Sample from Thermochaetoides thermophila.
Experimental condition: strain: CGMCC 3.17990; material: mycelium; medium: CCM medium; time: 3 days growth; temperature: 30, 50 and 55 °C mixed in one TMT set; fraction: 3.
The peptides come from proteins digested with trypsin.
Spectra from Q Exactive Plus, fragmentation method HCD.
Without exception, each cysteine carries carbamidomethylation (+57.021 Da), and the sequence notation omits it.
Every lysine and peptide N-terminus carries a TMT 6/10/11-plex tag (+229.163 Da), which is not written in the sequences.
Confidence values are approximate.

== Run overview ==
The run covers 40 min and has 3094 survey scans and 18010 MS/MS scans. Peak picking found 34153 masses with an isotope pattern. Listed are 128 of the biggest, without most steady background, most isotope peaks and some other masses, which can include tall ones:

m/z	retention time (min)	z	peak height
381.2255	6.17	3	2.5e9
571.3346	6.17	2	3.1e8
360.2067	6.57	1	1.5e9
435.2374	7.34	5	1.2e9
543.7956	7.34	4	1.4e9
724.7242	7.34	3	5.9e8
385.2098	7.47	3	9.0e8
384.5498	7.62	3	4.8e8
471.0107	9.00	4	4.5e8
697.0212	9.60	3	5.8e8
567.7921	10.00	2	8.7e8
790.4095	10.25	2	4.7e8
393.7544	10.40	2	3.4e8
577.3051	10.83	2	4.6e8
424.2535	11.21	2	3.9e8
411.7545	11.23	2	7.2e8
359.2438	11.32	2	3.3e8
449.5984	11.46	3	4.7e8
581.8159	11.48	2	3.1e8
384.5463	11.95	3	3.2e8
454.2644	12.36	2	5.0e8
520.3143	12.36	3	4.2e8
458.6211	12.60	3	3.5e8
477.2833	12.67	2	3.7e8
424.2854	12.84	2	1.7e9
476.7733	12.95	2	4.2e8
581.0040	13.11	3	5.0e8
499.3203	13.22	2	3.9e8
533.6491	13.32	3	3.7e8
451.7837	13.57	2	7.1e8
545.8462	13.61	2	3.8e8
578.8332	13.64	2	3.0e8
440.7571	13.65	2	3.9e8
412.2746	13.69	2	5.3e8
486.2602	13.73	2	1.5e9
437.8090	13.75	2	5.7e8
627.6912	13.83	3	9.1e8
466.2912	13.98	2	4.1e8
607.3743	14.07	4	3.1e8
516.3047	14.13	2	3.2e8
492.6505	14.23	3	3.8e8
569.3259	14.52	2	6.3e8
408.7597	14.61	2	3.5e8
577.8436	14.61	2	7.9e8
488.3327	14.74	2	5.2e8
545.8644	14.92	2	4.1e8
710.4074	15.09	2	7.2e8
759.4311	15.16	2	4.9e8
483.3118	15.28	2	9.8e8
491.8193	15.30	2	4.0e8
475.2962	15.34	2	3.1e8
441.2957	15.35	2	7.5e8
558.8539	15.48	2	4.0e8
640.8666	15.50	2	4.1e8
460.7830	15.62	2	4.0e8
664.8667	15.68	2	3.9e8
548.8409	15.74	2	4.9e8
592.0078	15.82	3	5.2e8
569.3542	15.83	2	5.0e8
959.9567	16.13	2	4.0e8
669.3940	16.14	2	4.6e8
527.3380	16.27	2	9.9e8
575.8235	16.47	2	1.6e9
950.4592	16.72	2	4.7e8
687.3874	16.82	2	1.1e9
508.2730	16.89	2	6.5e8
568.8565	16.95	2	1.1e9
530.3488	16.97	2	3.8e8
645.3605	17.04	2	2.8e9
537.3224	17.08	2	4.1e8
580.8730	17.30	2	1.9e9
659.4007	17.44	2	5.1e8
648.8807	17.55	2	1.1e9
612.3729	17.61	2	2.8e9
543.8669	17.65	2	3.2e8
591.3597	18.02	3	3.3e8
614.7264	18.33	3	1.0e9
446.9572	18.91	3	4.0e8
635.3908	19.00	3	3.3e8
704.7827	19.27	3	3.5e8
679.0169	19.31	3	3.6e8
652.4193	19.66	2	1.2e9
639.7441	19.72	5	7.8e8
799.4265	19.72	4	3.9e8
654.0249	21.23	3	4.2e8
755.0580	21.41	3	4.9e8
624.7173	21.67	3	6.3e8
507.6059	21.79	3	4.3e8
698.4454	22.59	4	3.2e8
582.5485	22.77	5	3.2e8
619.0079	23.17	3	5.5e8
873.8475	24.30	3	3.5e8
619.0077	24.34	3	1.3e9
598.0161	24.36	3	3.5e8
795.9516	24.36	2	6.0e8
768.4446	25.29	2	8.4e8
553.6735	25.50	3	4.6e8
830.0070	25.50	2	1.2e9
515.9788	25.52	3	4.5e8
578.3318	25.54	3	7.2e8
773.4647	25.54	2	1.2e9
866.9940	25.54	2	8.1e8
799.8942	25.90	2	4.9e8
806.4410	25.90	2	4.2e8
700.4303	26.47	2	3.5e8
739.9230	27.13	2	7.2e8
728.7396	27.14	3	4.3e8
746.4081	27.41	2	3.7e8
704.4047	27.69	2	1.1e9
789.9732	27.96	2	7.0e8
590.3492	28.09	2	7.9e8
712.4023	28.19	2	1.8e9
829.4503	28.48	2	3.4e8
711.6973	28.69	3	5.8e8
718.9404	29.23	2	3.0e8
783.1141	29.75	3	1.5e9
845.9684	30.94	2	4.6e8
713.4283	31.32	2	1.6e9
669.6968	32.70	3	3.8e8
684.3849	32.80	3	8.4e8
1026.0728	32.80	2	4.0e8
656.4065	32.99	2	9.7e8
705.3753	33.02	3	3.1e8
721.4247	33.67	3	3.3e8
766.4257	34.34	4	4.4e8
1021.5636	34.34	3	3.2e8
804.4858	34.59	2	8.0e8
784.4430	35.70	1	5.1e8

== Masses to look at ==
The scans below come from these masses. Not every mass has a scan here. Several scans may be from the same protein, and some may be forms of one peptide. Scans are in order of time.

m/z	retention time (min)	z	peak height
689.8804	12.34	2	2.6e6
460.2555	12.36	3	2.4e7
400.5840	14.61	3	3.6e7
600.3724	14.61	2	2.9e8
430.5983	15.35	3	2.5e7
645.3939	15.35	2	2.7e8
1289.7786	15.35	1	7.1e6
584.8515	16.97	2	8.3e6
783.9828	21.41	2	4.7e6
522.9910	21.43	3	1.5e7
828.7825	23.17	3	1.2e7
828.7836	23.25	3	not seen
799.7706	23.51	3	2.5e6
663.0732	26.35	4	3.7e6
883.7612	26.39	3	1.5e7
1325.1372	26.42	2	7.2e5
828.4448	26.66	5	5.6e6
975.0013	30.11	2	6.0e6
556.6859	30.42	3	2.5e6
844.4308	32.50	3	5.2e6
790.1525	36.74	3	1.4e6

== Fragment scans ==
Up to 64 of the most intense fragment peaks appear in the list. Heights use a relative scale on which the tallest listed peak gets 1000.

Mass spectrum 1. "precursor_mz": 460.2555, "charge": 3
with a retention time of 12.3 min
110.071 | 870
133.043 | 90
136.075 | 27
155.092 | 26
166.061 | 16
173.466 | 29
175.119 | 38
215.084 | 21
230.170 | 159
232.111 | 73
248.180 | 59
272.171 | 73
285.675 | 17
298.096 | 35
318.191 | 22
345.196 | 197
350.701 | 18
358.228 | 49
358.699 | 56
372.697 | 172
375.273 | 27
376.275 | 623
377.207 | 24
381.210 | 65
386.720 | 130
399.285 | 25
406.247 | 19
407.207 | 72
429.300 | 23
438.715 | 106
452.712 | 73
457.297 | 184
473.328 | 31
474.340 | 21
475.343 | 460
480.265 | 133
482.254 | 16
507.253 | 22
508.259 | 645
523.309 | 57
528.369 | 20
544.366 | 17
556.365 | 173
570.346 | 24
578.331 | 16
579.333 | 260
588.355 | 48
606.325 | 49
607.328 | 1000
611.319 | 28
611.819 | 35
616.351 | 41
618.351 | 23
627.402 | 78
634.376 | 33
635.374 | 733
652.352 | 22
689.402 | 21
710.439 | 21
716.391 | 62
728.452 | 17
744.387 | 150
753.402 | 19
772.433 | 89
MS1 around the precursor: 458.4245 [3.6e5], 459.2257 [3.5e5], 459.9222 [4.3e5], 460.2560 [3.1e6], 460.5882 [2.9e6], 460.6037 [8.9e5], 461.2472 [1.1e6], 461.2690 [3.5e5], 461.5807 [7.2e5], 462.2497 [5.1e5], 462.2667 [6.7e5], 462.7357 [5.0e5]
Peak labels:
- 376.28: y1
- 475.34: y2
- 635.37: y3
- 318.19: y3 2+
- 772.43: y4
- 386.72: y4 2+
- 345.20: b1
- 508.26: b2
- 607.33: b3
- 744.39: b4
- 372.70: b4 2+
- 452.71: b5 2+
- 618.35: y3-NH3
- 480.27: a2
- 579.33: a3
- 716.39: a4
- 298.10: int HC
- 110.07: imm(H)
- 133.04: imm(C(cam))
- 136.08: imm(Y)
- 230.17: cleaved tag
Interpretation: DYVHCVK [0.99]
Protein: Putative dihydroorotate protein (CTHT_0037330, G0S7X5, Chaetomium thermophilum)

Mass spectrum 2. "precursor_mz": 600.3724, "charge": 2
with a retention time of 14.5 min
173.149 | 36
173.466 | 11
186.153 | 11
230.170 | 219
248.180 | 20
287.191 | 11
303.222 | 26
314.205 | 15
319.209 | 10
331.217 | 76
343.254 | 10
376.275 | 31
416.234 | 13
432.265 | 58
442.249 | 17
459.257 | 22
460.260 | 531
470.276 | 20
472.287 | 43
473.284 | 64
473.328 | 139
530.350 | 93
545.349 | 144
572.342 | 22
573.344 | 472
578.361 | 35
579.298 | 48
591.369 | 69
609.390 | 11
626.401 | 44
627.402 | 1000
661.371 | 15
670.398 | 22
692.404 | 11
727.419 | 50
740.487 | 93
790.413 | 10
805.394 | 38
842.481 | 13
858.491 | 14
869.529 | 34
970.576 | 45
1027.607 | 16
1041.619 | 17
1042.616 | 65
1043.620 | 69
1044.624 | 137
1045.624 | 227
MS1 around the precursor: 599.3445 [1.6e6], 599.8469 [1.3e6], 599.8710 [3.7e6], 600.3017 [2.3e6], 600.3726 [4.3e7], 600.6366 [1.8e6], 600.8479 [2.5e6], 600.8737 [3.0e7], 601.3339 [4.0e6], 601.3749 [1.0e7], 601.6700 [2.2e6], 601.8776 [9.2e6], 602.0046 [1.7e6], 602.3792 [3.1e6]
Peak labels:
- 376.28: y1
- 473.33: y2
- 530.35: y3
- 627.40: y4
- 314.21: y4 2+
- 740.49: y5
- 869.53: y6
- 331.22: b1
- 460.26: b2
- 573.34: b3
- 670.40: b4
- 727.42: b5
- 609.39: y4-H2O
- 442.25: b2-H2O
- 303.22: a1
- 432.27: a2
- 545.35: a3
- 591.37: precursor-H2O 2+
- 230.17: cleaved tag
Interpretation: TEIPGPK [0.99]
Protein: 4-aminobutyrate aminotransferase (CTHT_0025770, G0S677, Chaetomium thermophilum)

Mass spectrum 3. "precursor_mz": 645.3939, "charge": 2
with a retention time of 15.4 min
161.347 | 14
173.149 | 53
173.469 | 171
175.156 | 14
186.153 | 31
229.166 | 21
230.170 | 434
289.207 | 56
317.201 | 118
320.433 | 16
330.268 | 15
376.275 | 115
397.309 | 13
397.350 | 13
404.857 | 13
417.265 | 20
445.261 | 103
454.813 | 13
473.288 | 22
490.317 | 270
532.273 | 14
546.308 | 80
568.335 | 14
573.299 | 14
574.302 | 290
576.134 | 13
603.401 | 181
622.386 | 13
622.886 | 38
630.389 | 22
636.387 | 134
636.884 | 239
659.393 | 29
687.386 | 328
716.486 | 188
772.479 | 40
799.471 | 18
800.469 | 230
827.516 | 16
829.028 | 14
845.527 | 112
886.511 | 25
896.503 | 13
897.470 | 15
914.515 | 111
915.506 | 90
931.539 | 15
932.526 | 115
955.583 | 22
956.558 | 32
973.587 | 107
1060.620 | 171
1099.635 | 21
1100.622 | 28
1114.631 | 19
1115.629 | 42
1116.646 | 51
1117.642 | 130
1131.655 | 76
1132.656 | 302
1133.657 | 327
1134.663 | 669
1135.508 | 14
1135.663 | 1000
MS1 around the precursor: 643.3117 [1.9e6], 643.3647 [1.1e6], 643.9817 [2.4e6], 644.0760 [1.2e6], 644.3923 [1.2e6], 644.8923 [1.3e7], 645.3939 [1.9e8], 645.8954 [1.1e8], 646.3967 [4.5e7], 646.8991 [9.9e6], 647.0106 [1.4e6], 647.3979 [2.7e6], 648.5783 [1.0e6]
Peak labels:
- 376.28: y1
- 490.32: y2
- 603.40: y3
- 716.49: y4
- 845.53: y5
- 973.59: y6
- 317.20: b1
- 445.26: b2
- 574.30: b3
- 687.39: b4
- 800.47: b5
- 914.52: b6
- 473.29: y2-NH3
- 827.52: y5-H2O
- 955.58: y6-H2O
- 956.56: y6-NH3
- 896.50: b6-H2O
- 289.21: a1
- 417.27: a2
- 546.31: a3
- 659.39: a4
- 772.48: a5
- 886.51: a6
- 636.39: precursor-H2O 2+
- 636.88: precursor-NH3 2+
- 230.17: cleaved tag
Interpretation: SQELINK [0.99]
Protein: 4-aminobutyrate aminotransferase (CTHT_0025770, G0S677, Chaetomium thermophilum)

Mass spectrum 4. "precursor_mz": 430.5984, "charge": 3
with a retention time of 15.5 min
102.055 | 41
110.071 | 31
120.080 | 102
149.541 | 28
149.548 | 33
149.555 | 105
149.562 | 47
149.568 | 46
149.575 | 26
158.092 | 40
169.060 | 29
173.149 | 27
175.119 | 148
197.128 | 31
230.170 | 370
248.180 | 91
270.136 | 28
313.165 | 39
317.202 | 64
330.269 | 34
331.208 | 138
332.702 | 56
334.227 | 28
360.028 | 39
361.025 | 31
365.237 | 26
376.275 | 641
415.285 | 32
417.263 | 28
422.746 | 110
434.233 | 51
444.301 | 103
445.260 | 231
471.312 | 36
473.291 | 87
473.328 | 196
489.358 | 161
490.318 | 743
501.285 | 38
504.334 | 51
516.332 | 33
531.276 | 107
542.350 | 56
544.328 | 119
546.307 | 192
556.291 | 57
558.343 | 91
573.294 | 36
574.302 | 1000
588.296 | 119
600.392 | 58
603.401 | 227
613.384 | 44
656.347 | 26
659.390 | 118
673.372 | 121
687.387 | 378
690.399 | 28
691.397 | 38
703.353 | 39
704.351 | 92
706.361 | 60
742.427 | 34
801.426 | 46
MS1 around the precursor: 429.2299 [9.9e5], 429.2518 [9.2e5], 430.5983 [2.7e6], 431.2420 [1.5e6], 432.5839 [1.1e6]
The same neutral mass as scan 3, in a different charge state and at about the same time. Recurring here: scan 3's b1, b2, b3, b4, y1, y2 and y3.
Peak labels:
- 376.28: y1
- 490.32: y2
- 603.40: y3
- 317.20: b1
- 445.26: b2
- 574.30: b3
- 687.39: b4
- 473.29: y2-NH3
- 556.29: b3-H2O
- 417.26: a2
- 546.31: a3
- 659.39: a4
- 102.06: imm(E)
- 230.17: cleaved tag
Interpretation: SQELINK [0.98]
Protein: 4-aminobutyrate aminotransferase (CTHT_0025770, G0S677, Chaetomium thermophilum)

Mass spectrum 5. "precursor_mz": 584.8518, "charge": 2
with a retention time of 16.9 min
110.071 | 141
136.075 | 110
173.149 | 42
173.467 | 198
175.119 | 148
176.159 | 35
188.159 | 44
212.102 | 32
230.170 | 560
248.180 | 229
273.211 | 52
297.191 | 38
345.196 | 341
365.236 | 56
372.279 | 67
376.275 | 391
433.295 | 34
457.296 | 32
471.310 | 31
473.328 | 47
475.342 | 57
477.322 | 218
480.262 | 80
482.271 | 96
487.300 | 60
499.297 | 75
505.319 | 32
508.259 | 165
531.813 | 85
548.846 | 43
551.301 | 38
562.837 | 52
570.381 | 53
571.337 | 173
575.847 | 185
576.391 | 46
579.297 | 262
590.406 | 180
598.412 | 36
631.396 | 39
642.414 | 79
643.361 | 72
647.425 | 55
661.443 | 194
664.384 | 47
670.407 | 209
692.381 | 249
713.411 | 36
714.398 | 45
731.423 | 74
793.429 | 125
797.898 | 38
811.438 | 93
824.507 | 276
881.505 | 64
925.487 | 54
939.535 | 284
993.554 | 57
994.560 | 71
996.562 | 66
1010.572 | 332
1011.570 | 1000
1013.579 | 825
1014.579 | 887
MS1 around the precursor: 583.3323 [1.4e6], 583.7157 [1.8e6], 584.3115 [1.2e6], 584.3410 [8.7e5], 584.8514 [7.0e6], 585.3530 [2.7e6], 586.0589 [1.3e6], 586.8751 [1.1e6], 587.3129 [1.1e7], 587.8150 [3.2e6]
Peak labels:
- 175.12: y1
- 499.30: y5
- 457.30: b3
- 571.34: b4
- 670.41: b5
- 881.51: b8
- 482.27: y5-NH3
- 642.41: a5
- 575.85: precursor-H2O 2+
- 230.17: cleaved tag
Interpretation: GGINVPGGIR [0.75] / anything else [0.25]
Protein: Protein kinase domain-containing protein (CTHT_0068340, G0SH16, Chaetomium thermophilum), if the peptide is right

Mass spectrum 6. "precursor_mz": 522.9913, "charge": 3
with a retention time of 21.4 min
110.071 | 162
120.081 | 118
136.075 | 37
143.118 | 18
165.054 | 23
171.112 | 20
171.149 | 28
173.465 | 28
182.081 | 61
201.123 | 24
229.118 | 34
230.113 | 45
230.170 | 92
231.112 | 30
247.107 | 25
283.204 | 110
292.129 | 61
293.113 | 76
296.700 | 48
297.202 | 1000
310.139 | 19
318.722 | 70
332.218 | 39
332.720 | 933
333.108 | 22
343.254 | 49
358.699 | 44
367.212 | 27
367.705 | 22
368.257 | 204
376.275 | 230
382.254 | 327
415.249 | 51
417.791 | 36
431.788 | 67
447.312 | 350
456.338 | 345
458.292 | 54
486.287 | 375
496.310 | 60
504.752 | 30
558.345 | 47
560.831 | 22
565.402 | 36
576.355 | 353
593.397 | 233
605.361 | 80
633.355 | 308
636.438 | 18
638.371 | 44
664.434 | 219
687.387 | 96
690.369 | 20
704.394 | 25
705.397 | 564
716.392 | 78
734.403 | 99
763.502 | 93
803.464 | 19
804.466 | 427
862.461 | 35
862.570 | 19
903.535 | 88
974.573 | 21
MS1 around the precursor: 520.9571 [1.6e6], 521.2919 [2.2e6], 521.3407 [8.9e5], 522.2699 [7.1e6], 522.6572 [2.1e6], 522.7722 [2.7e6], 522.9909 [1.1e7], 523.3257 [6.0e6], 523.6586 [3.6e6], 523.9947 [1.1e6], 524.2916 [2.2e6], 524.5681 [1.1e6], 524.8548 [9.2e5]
Peak labels:
- 376.28: y1
- 447.31: y2
- 576.36: y3
- 705.40: y4
- 804.47: y5
- 903.54: y6
- 974.57: y7
- 343.25: b1
- 456.34: b2
- 593.40: b3
- 297.20: b3 2+
- 664.43: b4
- 332.72: b4 2+
- 763.50: b5
- 382.25: b5 2+
- 862.57: b6
- 431.79: b6 2+
- 496.31: b7 2+
- 560.83: b8 2+
- 558.35: y3-H2O
- 687.39: y4-H2O
- 565.40: a3
- 636.44: a4
- 143.12: int AV-CO
- 171.11: int AV
- 201.12: int VE-CO
- 229.12: int VE
- 110.07: imm(H)
- 230.17: cleaved tag
Interpretation: LLHAVVEEAK [0.99]
Protein: Putative dihydroorotate protein (CTHT_0037330, G0S7X5, Chaetomium thermophilum)

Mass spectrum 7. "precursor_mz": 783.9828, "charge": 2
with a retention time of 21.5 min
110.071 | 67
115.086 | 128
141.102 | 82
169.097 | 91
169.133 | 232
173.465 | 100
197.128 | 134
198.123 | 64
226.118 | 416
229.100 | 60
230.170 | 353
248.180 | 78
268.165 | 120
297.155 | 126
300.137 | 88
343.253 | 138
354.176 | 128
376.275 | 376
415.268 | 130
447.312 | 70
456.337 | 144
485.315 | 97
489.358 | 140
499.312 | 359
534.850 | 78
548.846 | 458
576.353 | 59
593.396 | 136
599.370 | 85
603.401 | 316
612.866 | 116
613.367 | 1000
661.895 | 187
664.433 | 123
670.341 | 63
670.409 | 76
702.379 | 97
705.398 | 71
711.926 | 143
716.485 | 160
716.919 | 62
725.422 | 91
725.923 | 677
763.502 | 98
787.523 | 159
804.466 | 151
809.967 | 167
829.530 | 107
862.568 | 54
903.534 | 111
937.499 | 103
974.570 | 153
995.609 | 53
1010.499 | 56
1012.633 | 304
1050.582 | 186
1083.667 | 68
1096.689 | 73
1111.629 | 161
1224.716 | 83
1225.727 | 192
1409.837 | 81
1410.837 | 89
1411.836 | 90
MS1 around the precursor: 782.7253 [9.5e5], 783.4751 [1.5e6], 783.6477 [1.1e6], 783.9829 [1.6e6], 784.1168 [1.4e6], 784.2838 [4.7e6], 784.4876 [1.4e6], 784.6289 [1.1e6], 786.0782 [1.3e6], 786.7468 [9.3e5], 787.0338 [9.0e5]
The same neutral mass as scan 6, in a different charge state and at about the same time. The peaks in common include that scan's b6, y1, y2, y3, y4, y5, y6 and y7.
Peak labels:
- 376.28: y1
- 447.31: y2
- 576.35: y3
- 705.40: y4
- 804.47: y5
- 903.53: y6
- 974.57: y7
- 1111.63: y8
- 1224.72: y9
- 612.87: y9 2+
- 343.25: b1
- 456.34: b2
- 593.40: b3
- 664.43: b4
- 763.50: b5
- 862.57: b6
- 110.07: imm(H)
- 230.17: cleaved tag
Interpretation: LLHAVVEEAK [0.99]
Protein: Putative dihydroorotate protein (CTHT_0037330, G0S7X5, Chaetomium thermophilum)

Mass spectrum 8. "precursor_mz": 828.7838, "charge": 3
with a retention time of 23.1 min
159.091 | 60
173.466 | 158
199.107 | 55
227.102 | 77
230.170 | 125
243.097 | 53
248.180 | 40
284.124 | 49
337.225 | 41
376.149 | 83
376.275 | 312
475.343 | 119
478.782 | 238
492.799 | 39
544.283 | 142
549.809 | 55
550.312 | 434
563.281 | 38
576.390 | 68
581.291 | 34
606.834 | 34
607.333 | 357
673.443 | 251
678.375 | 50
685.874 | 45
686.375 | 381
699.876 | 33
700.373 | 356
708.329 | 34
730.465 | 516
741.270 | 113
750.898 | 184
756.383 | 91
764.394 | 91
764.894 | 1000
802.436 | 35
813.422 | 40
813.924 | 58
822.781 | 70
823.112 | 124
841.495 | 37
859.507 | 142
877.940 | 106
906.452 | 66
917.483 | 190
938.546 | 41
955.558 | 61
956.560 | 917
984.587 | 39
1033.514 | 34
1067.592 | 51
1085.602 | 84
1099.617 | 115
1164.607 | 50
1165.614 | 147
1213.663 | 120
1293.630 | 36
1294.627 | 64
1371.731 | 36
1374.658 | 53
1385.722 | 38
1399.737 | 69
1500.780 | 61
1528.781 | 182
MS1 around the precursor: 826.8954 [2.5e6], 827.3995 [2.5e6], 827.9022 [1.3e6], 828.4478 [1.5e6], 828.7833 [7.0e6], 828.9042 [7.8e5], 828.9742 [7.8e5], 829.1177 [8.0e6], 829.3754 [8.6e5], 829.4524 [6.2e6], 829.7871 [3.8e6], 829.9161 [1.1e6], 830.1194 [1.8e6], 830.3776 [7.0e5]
Peak labels:
- 376.28: y1
- 475.34: y2
- 576.39: y3
- 673.44: y4
- 337.23: y4 2+
- 730.47: y5
- 859.51: y6
- 956.56: y7
- 478.78: y7 2+
- 1085.60: y8
- 1385.72: y10
- 984.59: b4
- 492.80: b4 2+
- 1099.62: b5
- 550.31: b5 2+
- 1213.66: b6
- 607.33: b6 2+
- 1399.74: b7
- 700.37: b7 2+
- 1528.78: b8
- 764.89: b8 2+
- 813.42: b9 2+
- 877.94: b10 2+
- 906.45: b11 2+
- 841.50: y6-H2O
- 938.55: y7-H2O
- 1067.59: y8-H2O
- 756.38: b8-NH3 2+
- 1500.78: a8
- 822.78: precursor-H2O 3+
- 823.11: precursor-NH3 3+
- 199.11: int PT
- 227.10: int EP
- 284.12: int PEG
- 581.29: int PEGPTV
- 159.09: imm(W)
- 230.17: cleaved tag
- 813.92: b9 2+ 13C
Interpretation: SKFYDNWEPEGPTVK [0.99]
Protein: 4-aminobutyrate aminotransferase (CTHT_0025770, G0S677, Chaetomium thermophilum)

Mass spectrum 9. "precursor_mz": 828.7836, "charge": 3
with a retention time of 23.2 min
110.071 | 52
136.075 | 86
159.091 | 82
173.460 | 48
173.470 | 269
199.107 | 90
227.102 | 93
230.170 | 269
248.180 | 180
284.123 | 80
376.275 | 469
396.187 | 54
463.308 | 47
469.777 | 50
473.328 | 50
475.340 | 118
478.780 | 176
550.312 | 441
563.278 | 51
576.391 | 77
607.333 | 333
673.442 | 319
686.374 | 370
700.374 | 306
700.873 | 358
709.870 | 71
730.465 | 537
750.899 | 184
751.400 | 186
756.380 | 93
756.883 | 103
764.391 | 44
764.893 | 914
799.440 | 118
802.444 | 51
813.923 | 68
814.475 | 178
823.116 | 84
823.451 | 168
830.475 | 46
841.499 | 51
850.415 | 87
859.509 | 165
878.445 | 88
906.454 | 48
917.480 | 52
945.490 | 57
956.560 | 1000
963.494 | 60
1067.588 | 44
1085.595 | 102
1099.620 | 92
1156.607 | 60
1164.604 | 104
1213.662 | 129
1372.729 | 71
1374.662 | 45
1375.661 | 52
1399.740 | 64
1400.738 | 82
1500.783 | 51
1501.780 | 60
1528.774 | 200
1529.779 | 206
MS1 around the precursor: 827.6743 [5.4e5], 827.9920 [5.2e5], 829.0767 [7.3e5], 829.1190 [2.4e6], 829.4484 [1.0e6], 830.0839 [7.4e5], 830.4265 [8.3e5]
Same precursor as scan 8 and at about the same time. The peaks in common include scan 8's y2, y3, y4, y5, y6, y7, y7 2+ and y8.
Peak labels:
- 376.28: y1
- 475.34: y2
- 576.39: y3
- 673.44: y4
- 730.47: y5
- 859.51: y6
- 956.56: y7
- 478.78: y7 2+
- 1085.60: y8
- 1099.62: b5
- 550.31: b5 2+
- 1213.66: b6
- 607.33: b6 2+
- 1399.74: b7
- 700.37: b7 2+
- 1528.77: b8
- 764.89: b8 2+
- 906.45: b11 2+
- 841.50: y6-H2O
- 469.78: y7-H2O 2+
- 1067.59: y8-H2O
- 756.38: b8-NH3 2+
- 1500.78: a8
- 823.12: precursor-NH3 3+
- 199.11: int PT
- 227.10: int EP
- 284.12: int PEG
- 136.08: imm(Y)
- 159.09: imm(W)
- 230.17: cleaved tag
- 700.87: b7 2+ 13C
- 756.88: b8-NH3 2+ 13C
- 823.45: precursor-NH3 3+ 13C
- 1400.74: b7 13C
- 1501.78: a8 13C
- 1529.78: b8 13C
Interpretation: SKFYDNWEPEGPTVK [0.99]
Protein: 4-aminobutyrate aminotransferase (CTHT_0025770, G0S677, Chaetomium thermophilum)

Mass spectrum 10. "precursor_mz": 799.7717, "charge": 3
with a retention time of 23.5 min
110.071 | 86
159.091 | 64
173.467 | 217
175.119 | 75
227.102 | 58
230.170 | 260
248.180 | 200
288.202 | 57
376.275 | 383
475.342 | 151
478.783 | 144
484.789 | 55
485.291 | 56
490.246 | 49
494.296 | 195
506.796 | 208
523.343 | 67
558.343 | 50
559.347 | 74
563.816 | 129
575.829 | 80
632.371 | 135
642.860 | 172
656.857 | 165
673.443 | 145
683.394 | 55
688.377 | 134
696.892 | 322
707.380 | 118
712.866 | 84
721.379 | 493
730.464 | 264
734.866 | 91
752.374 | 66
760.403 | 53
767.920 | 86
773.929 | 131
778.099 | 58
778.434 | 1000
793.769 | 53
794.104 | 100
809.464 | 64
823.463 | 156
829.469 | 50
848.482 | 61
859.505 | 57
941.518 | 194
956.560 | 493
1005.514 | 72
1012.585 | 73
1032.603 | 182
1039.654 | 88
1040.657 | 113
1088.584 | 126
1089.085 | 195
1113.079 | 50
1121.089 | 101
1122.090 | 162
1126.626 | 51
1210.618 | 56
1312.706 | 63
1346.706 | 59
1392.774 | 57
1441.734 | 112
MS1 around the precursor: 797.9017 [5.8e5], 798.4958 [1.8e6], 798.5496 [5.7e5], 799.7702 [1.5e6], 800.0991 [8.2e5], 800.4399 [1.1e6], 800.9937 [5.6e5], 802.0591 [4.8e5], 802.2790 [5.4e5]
Relative to scan 9, this peptide measures about 87.04 Da lighter. The peaks in common include scan 9's y1, y2, y4, y5, y6, y7 and y7 2+. Moved by the same mass, divided by the ion's charge: that scan's b5 to 1012.59 (b4 here), b5 2+ to 506.80 (b4 2+ here), b6 to 1126.63 (b5 here), b6 2+ to 563.82 (b5 2+ here), b7 to 1312.71 (b6 here).
Peak labels:
- 376.28: y1
- 475.34: y2
- 673.44: y4
- 730.46: y5
- 859.51: y6
- 956.56: y7
- 478.78: y7 2+
- 1012.59: b4
- 506.80: b4 2+
- 1126.63: b5
- 563.82: b5 2+
- 1312.71: b6
- 656.86: b6 2+
- 721.38: b7 2+
- 712.87: b7-NH3 2+
- 793.77: precursor-H2O 3+
- 794.10: precursor-NH3 3+
- 159.09: imm(W)
- 230.17: cleaved tag
Interpretation: KFYDNWEPEGPTVK [0.99]
Protein: 4-aminobutyrate aminotransferase (CTHT_0025770, G0S677, Chaetomium thermophilum)

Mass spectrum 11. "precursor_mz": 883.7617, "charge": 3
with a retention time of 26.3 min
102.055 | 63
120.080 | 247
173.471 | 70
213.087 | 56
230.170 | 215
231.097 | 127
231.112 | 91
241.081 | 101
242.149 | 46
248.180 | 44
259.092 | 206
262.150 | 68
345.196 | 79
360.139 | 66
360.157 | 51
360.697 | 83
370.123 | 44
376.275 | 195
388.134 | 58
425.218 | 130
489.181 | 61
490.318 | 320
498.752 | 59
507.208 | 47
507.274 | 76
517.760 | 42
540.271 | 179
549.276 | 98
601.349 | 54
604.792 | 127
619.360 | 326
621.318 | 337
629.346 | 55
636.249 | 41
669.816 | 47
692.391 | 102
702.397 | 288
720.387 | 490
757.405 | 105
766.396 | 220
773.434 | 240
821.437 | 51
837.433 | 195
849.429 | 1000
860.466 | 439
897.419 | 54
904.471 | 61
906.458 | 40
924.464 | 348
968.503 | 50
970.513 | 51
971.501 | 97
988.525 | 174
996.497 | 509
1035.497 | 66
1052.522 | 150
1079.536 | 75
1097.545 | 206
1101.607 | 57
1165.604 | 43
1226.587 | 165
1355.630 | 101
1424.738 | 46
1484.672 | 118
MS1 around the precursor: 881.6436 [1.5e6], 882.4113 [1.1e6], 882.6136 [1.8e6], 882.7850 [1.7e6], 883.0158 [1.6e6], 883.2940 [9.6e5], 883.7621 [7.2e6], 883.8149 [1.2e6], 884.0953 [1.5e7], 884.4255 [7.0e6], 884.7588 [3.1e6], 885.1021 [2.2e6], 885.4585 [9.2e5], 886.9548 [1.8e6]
Peak labels:
- 376.28: y1
- 490.32: y2
- 619.36: y3
- 766.40: y4
- 837.43: y5
- 924.46: y6
- 1052.52: y7
- 1165.60: y8
- 507.27: b3
- 621.32: b4
- 720.39: b5
- 849.43: b6
- 996.50: b7
- 1097.55: b8
- 1226.59: b9
- 1355.63: b10
- 1484.67: b11
- 601.35: y3-H2O
- 702.40: y4-CH4SO
- 773.43: y5-CH4SO
- 860.47: y6-CH4SO
- 906.46: y6-H2O
- 988.53: y7-CH4SO
- 1035.50: y7-NH3
- 517.76: y7-H2O 2+
- 1101.61: y8-CH4SO
- 1079.54: b8-H2O
- 692.39: a5
- 821.44: a6
- 968.50: a7
- 213.09: int TE-H2O
- 231.10: int TE
- 241.08: int EE-H2O
- 242.15: int LQ
- 259.09: int EE
- 360.14: int TEE
- 370.12: int EEE-H2O
- 388.13: int EEE
- 489.18: int TEEE
- 507.21: int EFTE
- 102.06: imm(E)
- 120.08: imm(F)
- 230.17: cleaved tag
Interpretation: GGYNVEFTEEELQSAM(ox)ENK [0.99]
Protein: 4-aminobutyrate aminotransferase (CTHT_0025770, G0S677, Chaetomium thermophilum)

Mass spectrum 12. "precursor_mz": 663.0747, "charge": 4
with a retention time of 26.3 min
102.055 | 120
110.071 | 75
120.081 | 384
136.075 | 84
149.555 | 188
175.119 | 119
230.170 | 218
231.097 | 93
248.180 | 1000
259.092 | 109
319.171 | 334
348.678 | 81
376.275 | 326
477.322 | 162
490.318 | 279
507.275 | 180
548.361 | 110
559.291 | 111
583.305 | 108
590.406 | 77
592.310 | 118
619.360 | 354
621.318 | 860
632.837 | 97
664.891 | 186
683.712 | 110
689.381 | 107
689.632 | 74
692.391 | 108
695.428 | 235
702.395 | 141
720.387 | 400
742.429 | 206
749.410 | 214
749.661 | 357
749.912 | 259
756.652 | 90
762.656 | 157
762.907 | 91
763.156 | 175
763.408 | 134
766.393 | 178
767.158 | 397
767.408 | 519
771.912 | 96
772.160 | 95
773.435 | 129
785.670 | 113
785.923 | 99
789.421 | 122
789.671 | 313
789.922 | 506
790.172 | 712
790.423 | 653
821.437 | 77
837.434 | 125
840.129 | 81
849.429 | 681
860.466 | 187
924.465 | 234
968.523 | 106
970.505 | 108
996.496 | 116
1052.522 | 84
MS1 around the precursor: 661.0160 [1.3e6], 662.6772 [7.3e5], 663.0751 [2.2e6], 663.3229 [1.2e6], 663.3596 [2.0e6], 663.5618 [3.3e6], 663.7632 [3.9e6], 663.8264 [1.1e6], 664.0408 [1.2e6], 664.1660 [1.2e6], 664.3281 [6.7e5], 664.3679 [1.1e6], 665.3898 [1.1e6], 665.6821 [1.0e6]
Same neutral mass as scan 11, at another charge and at about the same time. Recurring here: scan 11's b7, y1, y2, y3, y4, y5, y6 and y7.
Peak labels:
- 376.28: y1
- 490.32: y2
- 619.36: y3
- 766.39: y4
- 837.43: y5
- 924.47: y6
- 1052.52: y7
- 583.31: y8 2+
- 507.28: b3
- 621.32: b4
- 720.39: b5
- 849.43: b6
- 996.50: b7
- 702.40: y4-CH4SO
- 773.44: y5-CH4SO
- 860.47: y6-CH4SO
- 692.39: a5
- 821.44: a6
- 102.06: imm(E)
- 120.08: imm(F)
- 136.08: imm(Y)
- 230.17: cleaved tag
Interpretation: GGYNVEFTEEELQSAM(ox)ENK [0.99]
Protein: 4-aminobutyrate aminotransferase (CTHT_0025770, G0S677, Chaetomium thermophilum)

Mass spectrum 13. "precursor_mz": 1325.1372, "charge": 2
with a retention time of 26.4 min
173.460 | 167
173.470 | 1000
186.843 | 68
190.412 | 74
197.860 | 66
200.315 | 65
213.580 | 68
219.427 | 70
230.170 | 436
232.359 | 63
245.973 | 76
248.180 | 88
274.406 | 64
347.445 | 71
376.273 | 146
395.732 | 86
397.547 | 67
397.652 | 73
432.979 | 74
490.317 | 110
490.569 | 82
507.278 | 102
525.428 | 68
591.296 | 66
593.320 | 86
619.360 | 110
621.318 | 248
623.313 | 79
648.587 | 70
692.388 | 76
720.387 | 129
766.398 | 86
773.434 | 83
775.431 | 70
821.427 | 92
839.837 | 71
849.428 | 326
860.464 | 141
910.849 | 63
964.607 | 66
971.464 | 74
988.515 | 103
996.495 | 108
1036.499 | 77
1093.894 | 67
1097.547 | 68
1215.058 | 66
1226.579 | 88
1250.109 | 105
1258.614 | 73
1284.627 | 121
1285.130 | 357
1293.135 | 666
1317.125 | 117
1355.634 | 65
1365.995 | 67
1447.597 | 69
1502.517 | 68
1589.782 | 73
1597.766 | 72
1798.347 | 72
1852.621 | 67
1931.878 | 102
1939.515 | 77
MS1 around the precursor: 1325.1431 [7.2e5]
The same neutral mass as scan 11, in a different charge state and at about the same time. The peaks in common include that scan's b7, b8, b9, b10, y1, y2, y3 and y4.
Peak labels:
- 376.27: y1
- 490.32: y2
- 619.36: y3
- 766.40: y4
- 507.28: b3
- 621.32: b4
- 720.39: b5
- 849.43: b6
- 996.50: b7
- 1097.55: b8
- 1226.58: b9
- 1355.63: b10
- 1597.77: b12
- 773.43: y5-CH4SO
- 860.46: y6-CH4SO
- 1589.78: y12-CH4SO
- 593.32: a4
- 692.39: a5
- 1293.14: precursor-CH4SO 2+
- 230.17: cleaved tag
Interpretation: GGYNVEFTEEELQSAM(ox)ENK [0.99]
Protein: 4-aminobutyrate aminotransferase (CTHT_0025770, G0S677, Chaetomium thermophilum)

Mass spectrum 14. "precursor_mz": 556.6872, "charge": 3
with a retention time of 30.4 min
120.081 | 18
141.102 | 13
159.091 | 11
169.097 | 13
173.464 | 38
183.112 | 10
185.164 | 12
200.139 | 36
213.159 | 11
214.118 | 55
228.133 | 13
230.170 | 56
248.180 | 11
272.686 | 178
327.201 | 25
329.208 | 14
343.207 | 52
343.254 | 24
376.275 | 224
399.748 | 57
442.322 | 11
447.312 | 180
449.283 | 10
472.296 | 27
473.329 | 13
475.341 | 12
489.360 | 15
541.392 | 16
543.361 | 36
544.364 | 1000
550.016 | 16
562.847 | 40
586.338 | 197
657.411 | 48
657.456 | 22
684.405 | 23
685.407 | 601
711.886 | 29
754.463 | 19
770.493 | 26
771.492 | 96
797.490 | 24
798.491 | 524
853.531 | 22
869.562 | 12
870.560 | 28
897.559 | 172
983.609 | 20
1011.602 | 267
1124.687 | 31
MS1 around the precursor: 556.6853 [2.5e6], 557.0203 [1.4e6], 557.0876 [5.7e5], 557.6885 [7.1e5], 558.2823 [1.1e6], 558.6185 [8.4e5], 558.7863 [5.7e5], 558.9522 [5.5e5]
Peak labels:
- 376.28: y1
- 447.31: y2
- 544.36: y3
- 272.69: y3 2+
- 771.49: y5
- 870.56: y6
- 343.25: b1
- 472.30: b2
- 586.34: b3
- 685.41: b4
- 798.49: b5
- 897.56: b6
- 1011.60: b7
- 1124.69: b8
- 754.46: y5-NH3
- 853.53: y6-NH3
- 657.41: a4
- 770.49: a5
- 869.56: a6
- 983.61: a7
- 141.10: int PA-CO
- 169.10: int PA
- 185.16: int VL-CO
- 200.14: int NL-CO
- 213.16: int VL
- 214.12: int NV
- 228.13: int NL
- 327.20: int NVL
- 230.17: cleaved tag
Interpretation: LENVLVNLPAK [0.99]
Protein: Protein kinase domain-containing protein (CTHT_0068340, G0SH16, Chaetomium thermophilum)

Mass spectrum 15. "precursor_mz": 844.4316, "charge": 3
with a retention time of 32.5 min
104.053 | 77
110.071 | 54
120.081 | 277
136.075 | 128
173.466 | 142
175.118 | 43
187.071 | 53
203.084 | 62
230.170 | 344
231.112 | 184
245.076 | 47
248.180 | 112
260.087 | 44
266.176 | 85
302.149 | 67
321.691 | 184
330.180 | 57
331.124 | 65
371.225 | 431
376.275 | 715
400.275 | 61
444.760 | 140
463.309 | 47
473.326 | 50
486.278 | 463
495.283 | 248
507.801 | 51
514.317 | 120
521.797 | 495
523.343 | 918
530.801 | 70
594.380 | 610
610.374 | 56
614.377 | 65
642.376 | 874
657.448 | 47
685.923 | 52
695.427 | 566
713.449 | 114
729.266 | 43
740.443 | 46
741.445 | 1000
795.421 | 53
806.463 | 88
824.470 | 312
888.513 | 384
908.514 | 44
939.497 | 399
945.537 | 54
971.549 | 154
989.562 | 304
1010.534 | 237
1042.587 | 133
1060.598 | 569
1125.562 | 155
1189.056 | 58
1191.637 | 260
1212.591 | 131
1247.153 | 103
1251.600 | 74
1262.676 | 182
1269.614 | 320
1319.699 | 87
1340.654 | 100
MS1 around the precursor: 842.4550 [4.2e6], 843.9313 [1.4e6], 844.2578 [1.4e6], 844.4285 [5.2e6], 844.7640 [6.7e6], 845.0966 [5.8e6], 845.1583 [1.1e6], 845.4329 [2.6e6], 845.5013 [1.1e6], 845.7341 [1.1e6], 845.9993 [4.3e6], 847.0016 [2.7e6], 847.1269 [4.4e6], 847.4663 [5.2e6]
Peak labels:
- 376.28: y1
- 523.34: y2
- 594.38: y3
- 695.43: y4
- 824.47: y5
- 939.50: y6
- 1010.53: y7
- 1125.56: y8
- 1212.59: y9
- 1269.61: y10
- 1340.65: y11
- 400.28: b2
- 514.32: b3
- 642.38: b4
- 741.45: b5
- 888.51: b6
- 989.56: b7
- 1060.60: b8
- 1191.64: b9
- 1262.68: b10
- 1319.70: b11
- 806.46: y5-H2O
- 1251.60: y10-H2O
- 971.55: b7-H2O
- 1042.59: b8-H2O
- 614.38: a4
- 713.45: a5
- 187.07: int DA
- 203.08: int AM
- 245.08: int N(deam)E
- 260.09: int GSD
- 331.12: int AGSD
- 104.05: imm(M)
- 120.08: imm(F)
- 230.17: cleaved tag
Interpretation: GLNQVFTAMAGSDAN(deam)ETAFK [0.99]
Protein: 4-aminobutyrate aminotransferase (CTHT_0025770, G0S677, Chaetomium thermophilum)

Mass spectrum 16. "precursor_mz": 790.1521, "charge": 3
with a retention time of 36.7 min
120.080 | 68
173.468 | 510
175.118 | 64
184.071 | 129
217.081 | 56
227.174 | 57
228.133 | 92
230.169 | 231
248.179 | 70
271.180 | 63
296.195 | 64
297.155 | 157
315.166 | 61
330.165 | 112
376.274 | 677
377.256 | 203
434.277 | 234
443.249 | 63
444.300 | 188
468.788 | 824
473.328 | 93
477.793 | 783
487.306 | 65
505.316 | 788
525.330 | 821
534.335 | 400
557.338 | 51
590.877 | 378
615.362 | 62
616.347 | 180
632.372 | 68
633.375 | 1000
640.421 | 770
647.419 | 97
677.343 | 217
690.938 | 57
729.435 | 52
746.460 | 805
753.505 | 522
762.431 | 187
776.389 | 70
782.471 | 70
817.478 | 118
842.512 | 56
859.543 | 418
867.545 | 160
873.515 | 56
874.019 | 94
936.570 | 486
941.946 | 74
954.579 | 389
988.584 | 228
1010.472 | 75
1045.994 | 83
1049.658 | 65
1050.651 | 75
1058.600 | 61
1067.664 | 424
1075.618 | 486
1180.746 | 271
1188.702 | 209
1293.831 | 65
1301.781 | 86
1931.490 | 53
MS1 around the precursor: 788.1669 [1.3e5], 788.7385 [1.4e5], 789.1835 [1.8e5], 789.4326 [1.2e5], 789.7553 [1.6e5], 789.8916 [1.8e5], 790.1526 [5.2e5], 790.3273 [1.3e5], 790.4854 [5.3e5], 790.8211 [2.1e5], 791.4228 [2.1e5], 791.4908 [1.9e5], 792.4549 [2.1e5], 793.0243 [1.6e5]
Peak labels:
- 376.27: y1
- 505.32: y2
- 633.38: y3
- 746.46: y4
- 859.54: y5
- 988.58: y6
- 1075.62: y7
- 1188.70: y8
- 1301.78: y9
- 444.30: b2
- 640.42: b4
- 753.51: b5
- 867.55: b6
- 954.58: b7
- 1067.66: b8
- 1180.75: b9
- 1293.83: b10
- 487.31: y2-H2O
- 615.36: y3-H2O
- 616.35: y3-NH3
- 729.44: y4-NH3
- 842.51: y5-NH3
- 1058.60: y7-NH3
- 936.57: b7-H2O
- 1049.66: b8-H2O
- 217.08: int SE
- 227.17: int LL
- 228.13: int IN
- 297.16: int INS-H2O
- 315.17: int INS
- 330.17: int LSE
- 443.25: int LLSE
- 230.17: cleaved tag
Interpretation: TLPVINSLLLSELLQEK [0.99]
Protein: U3 small nucleolar RNA-associated protein 10 (CTHT_0024640, G0S5L1, Chaetomium thermophilum)

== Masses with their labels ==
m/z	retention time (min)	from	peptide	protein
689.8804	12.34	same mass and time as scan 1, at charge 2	DYVHCVK	Putative dihydroorotate protein (G0S7X5)
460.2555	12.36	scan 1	DYVHCVK	Putative dihydroorotate protein (G0S7X5)
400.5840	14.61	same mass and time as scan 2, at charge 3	TEIPGPK	4-aminobutyrate aminotransferase (G0S677)
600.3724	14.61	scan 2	TEIPGPK	4-aminobutyrate aminotransferase (G0S677)
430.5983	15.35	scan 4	SQELINK	4-aminobutyrate aminotransferase (G0S677)
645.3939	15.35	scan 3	SQELINK	4-aminobutyrate aminotransferase (G0S677)
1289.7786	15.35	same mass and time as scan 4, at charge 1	SQELINK	4-aminobutyrate aminotransferase (G0S677)
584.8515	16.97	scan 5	GGINVPGGIR (uncertain)	Protein kinase domain-containing protein (G0SH16), if the peptide is right
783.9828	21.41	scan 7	LLHAVVEEAK	Putative dihydroorotate protein (G0S7X5)
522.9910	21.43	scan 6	LLHAVVEEAK	Putative dihydroorotate protein (G0S7X5)
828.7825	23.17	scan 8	SKFYDNWEPEGPTVK	4-aminobutyrate aminotransferase (G0S677)
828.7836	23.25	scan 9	SKFYDNWEPEGPTVK	4-aminobutyrate aminotransferase (G0S677)
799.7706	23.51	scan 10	KFYDNWEPEGPTVK	4-aminobutyrate aminotransferase (G0S677)
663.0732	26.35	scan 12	GGYNVEFTEEELQSAM(ox)ENK	4-aminobutyrate aminotransferase (G0S677)
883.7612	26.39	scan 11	GGYNVEFTEEELQSAM(ox)ENK	4-aminobutyrate aminotransferase (G0S677)
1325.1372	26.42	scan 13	GGYNVEFTEEELQSAM(ox)ENK	4-aminobutyrate aminotransferase (G0S677)
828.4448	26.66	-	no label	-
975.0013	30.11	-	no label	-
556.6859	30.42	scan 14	LENVLVNLPAK	Protein kinase domain-containing protein (G0SH16)
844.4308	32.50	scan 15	GLNQVFTAMAGSDAN(deam)ETAFK	4-aminobutyrate aminotransferase (G0S677)
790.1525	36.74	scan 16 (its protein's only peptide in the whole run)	TLPVINSLLLSELLQEK	U3 small nucleolar RNA-associated protein 10 (G0S5L1) (rests on one peptide)

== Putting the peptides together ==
- Scans 1, 6 and 7: 2 peptides of Putative dihydroorotate protein (CTHT_0037330, G0S7X5, Chaetomium thermophilum). These scans cover residues 276-282 and 315-324 of its 499 residues.
- Scans 2, 3, 4, 8, 9, 10, 11, 12, 13 and 15: 6 peptides of 4-aminobutyrate aminotransferase (CTHT_0025770, G0S677, Chaetomium thermophilum). These scans cover residues 41-69, 162-181 and 193-211 of its 506 residues.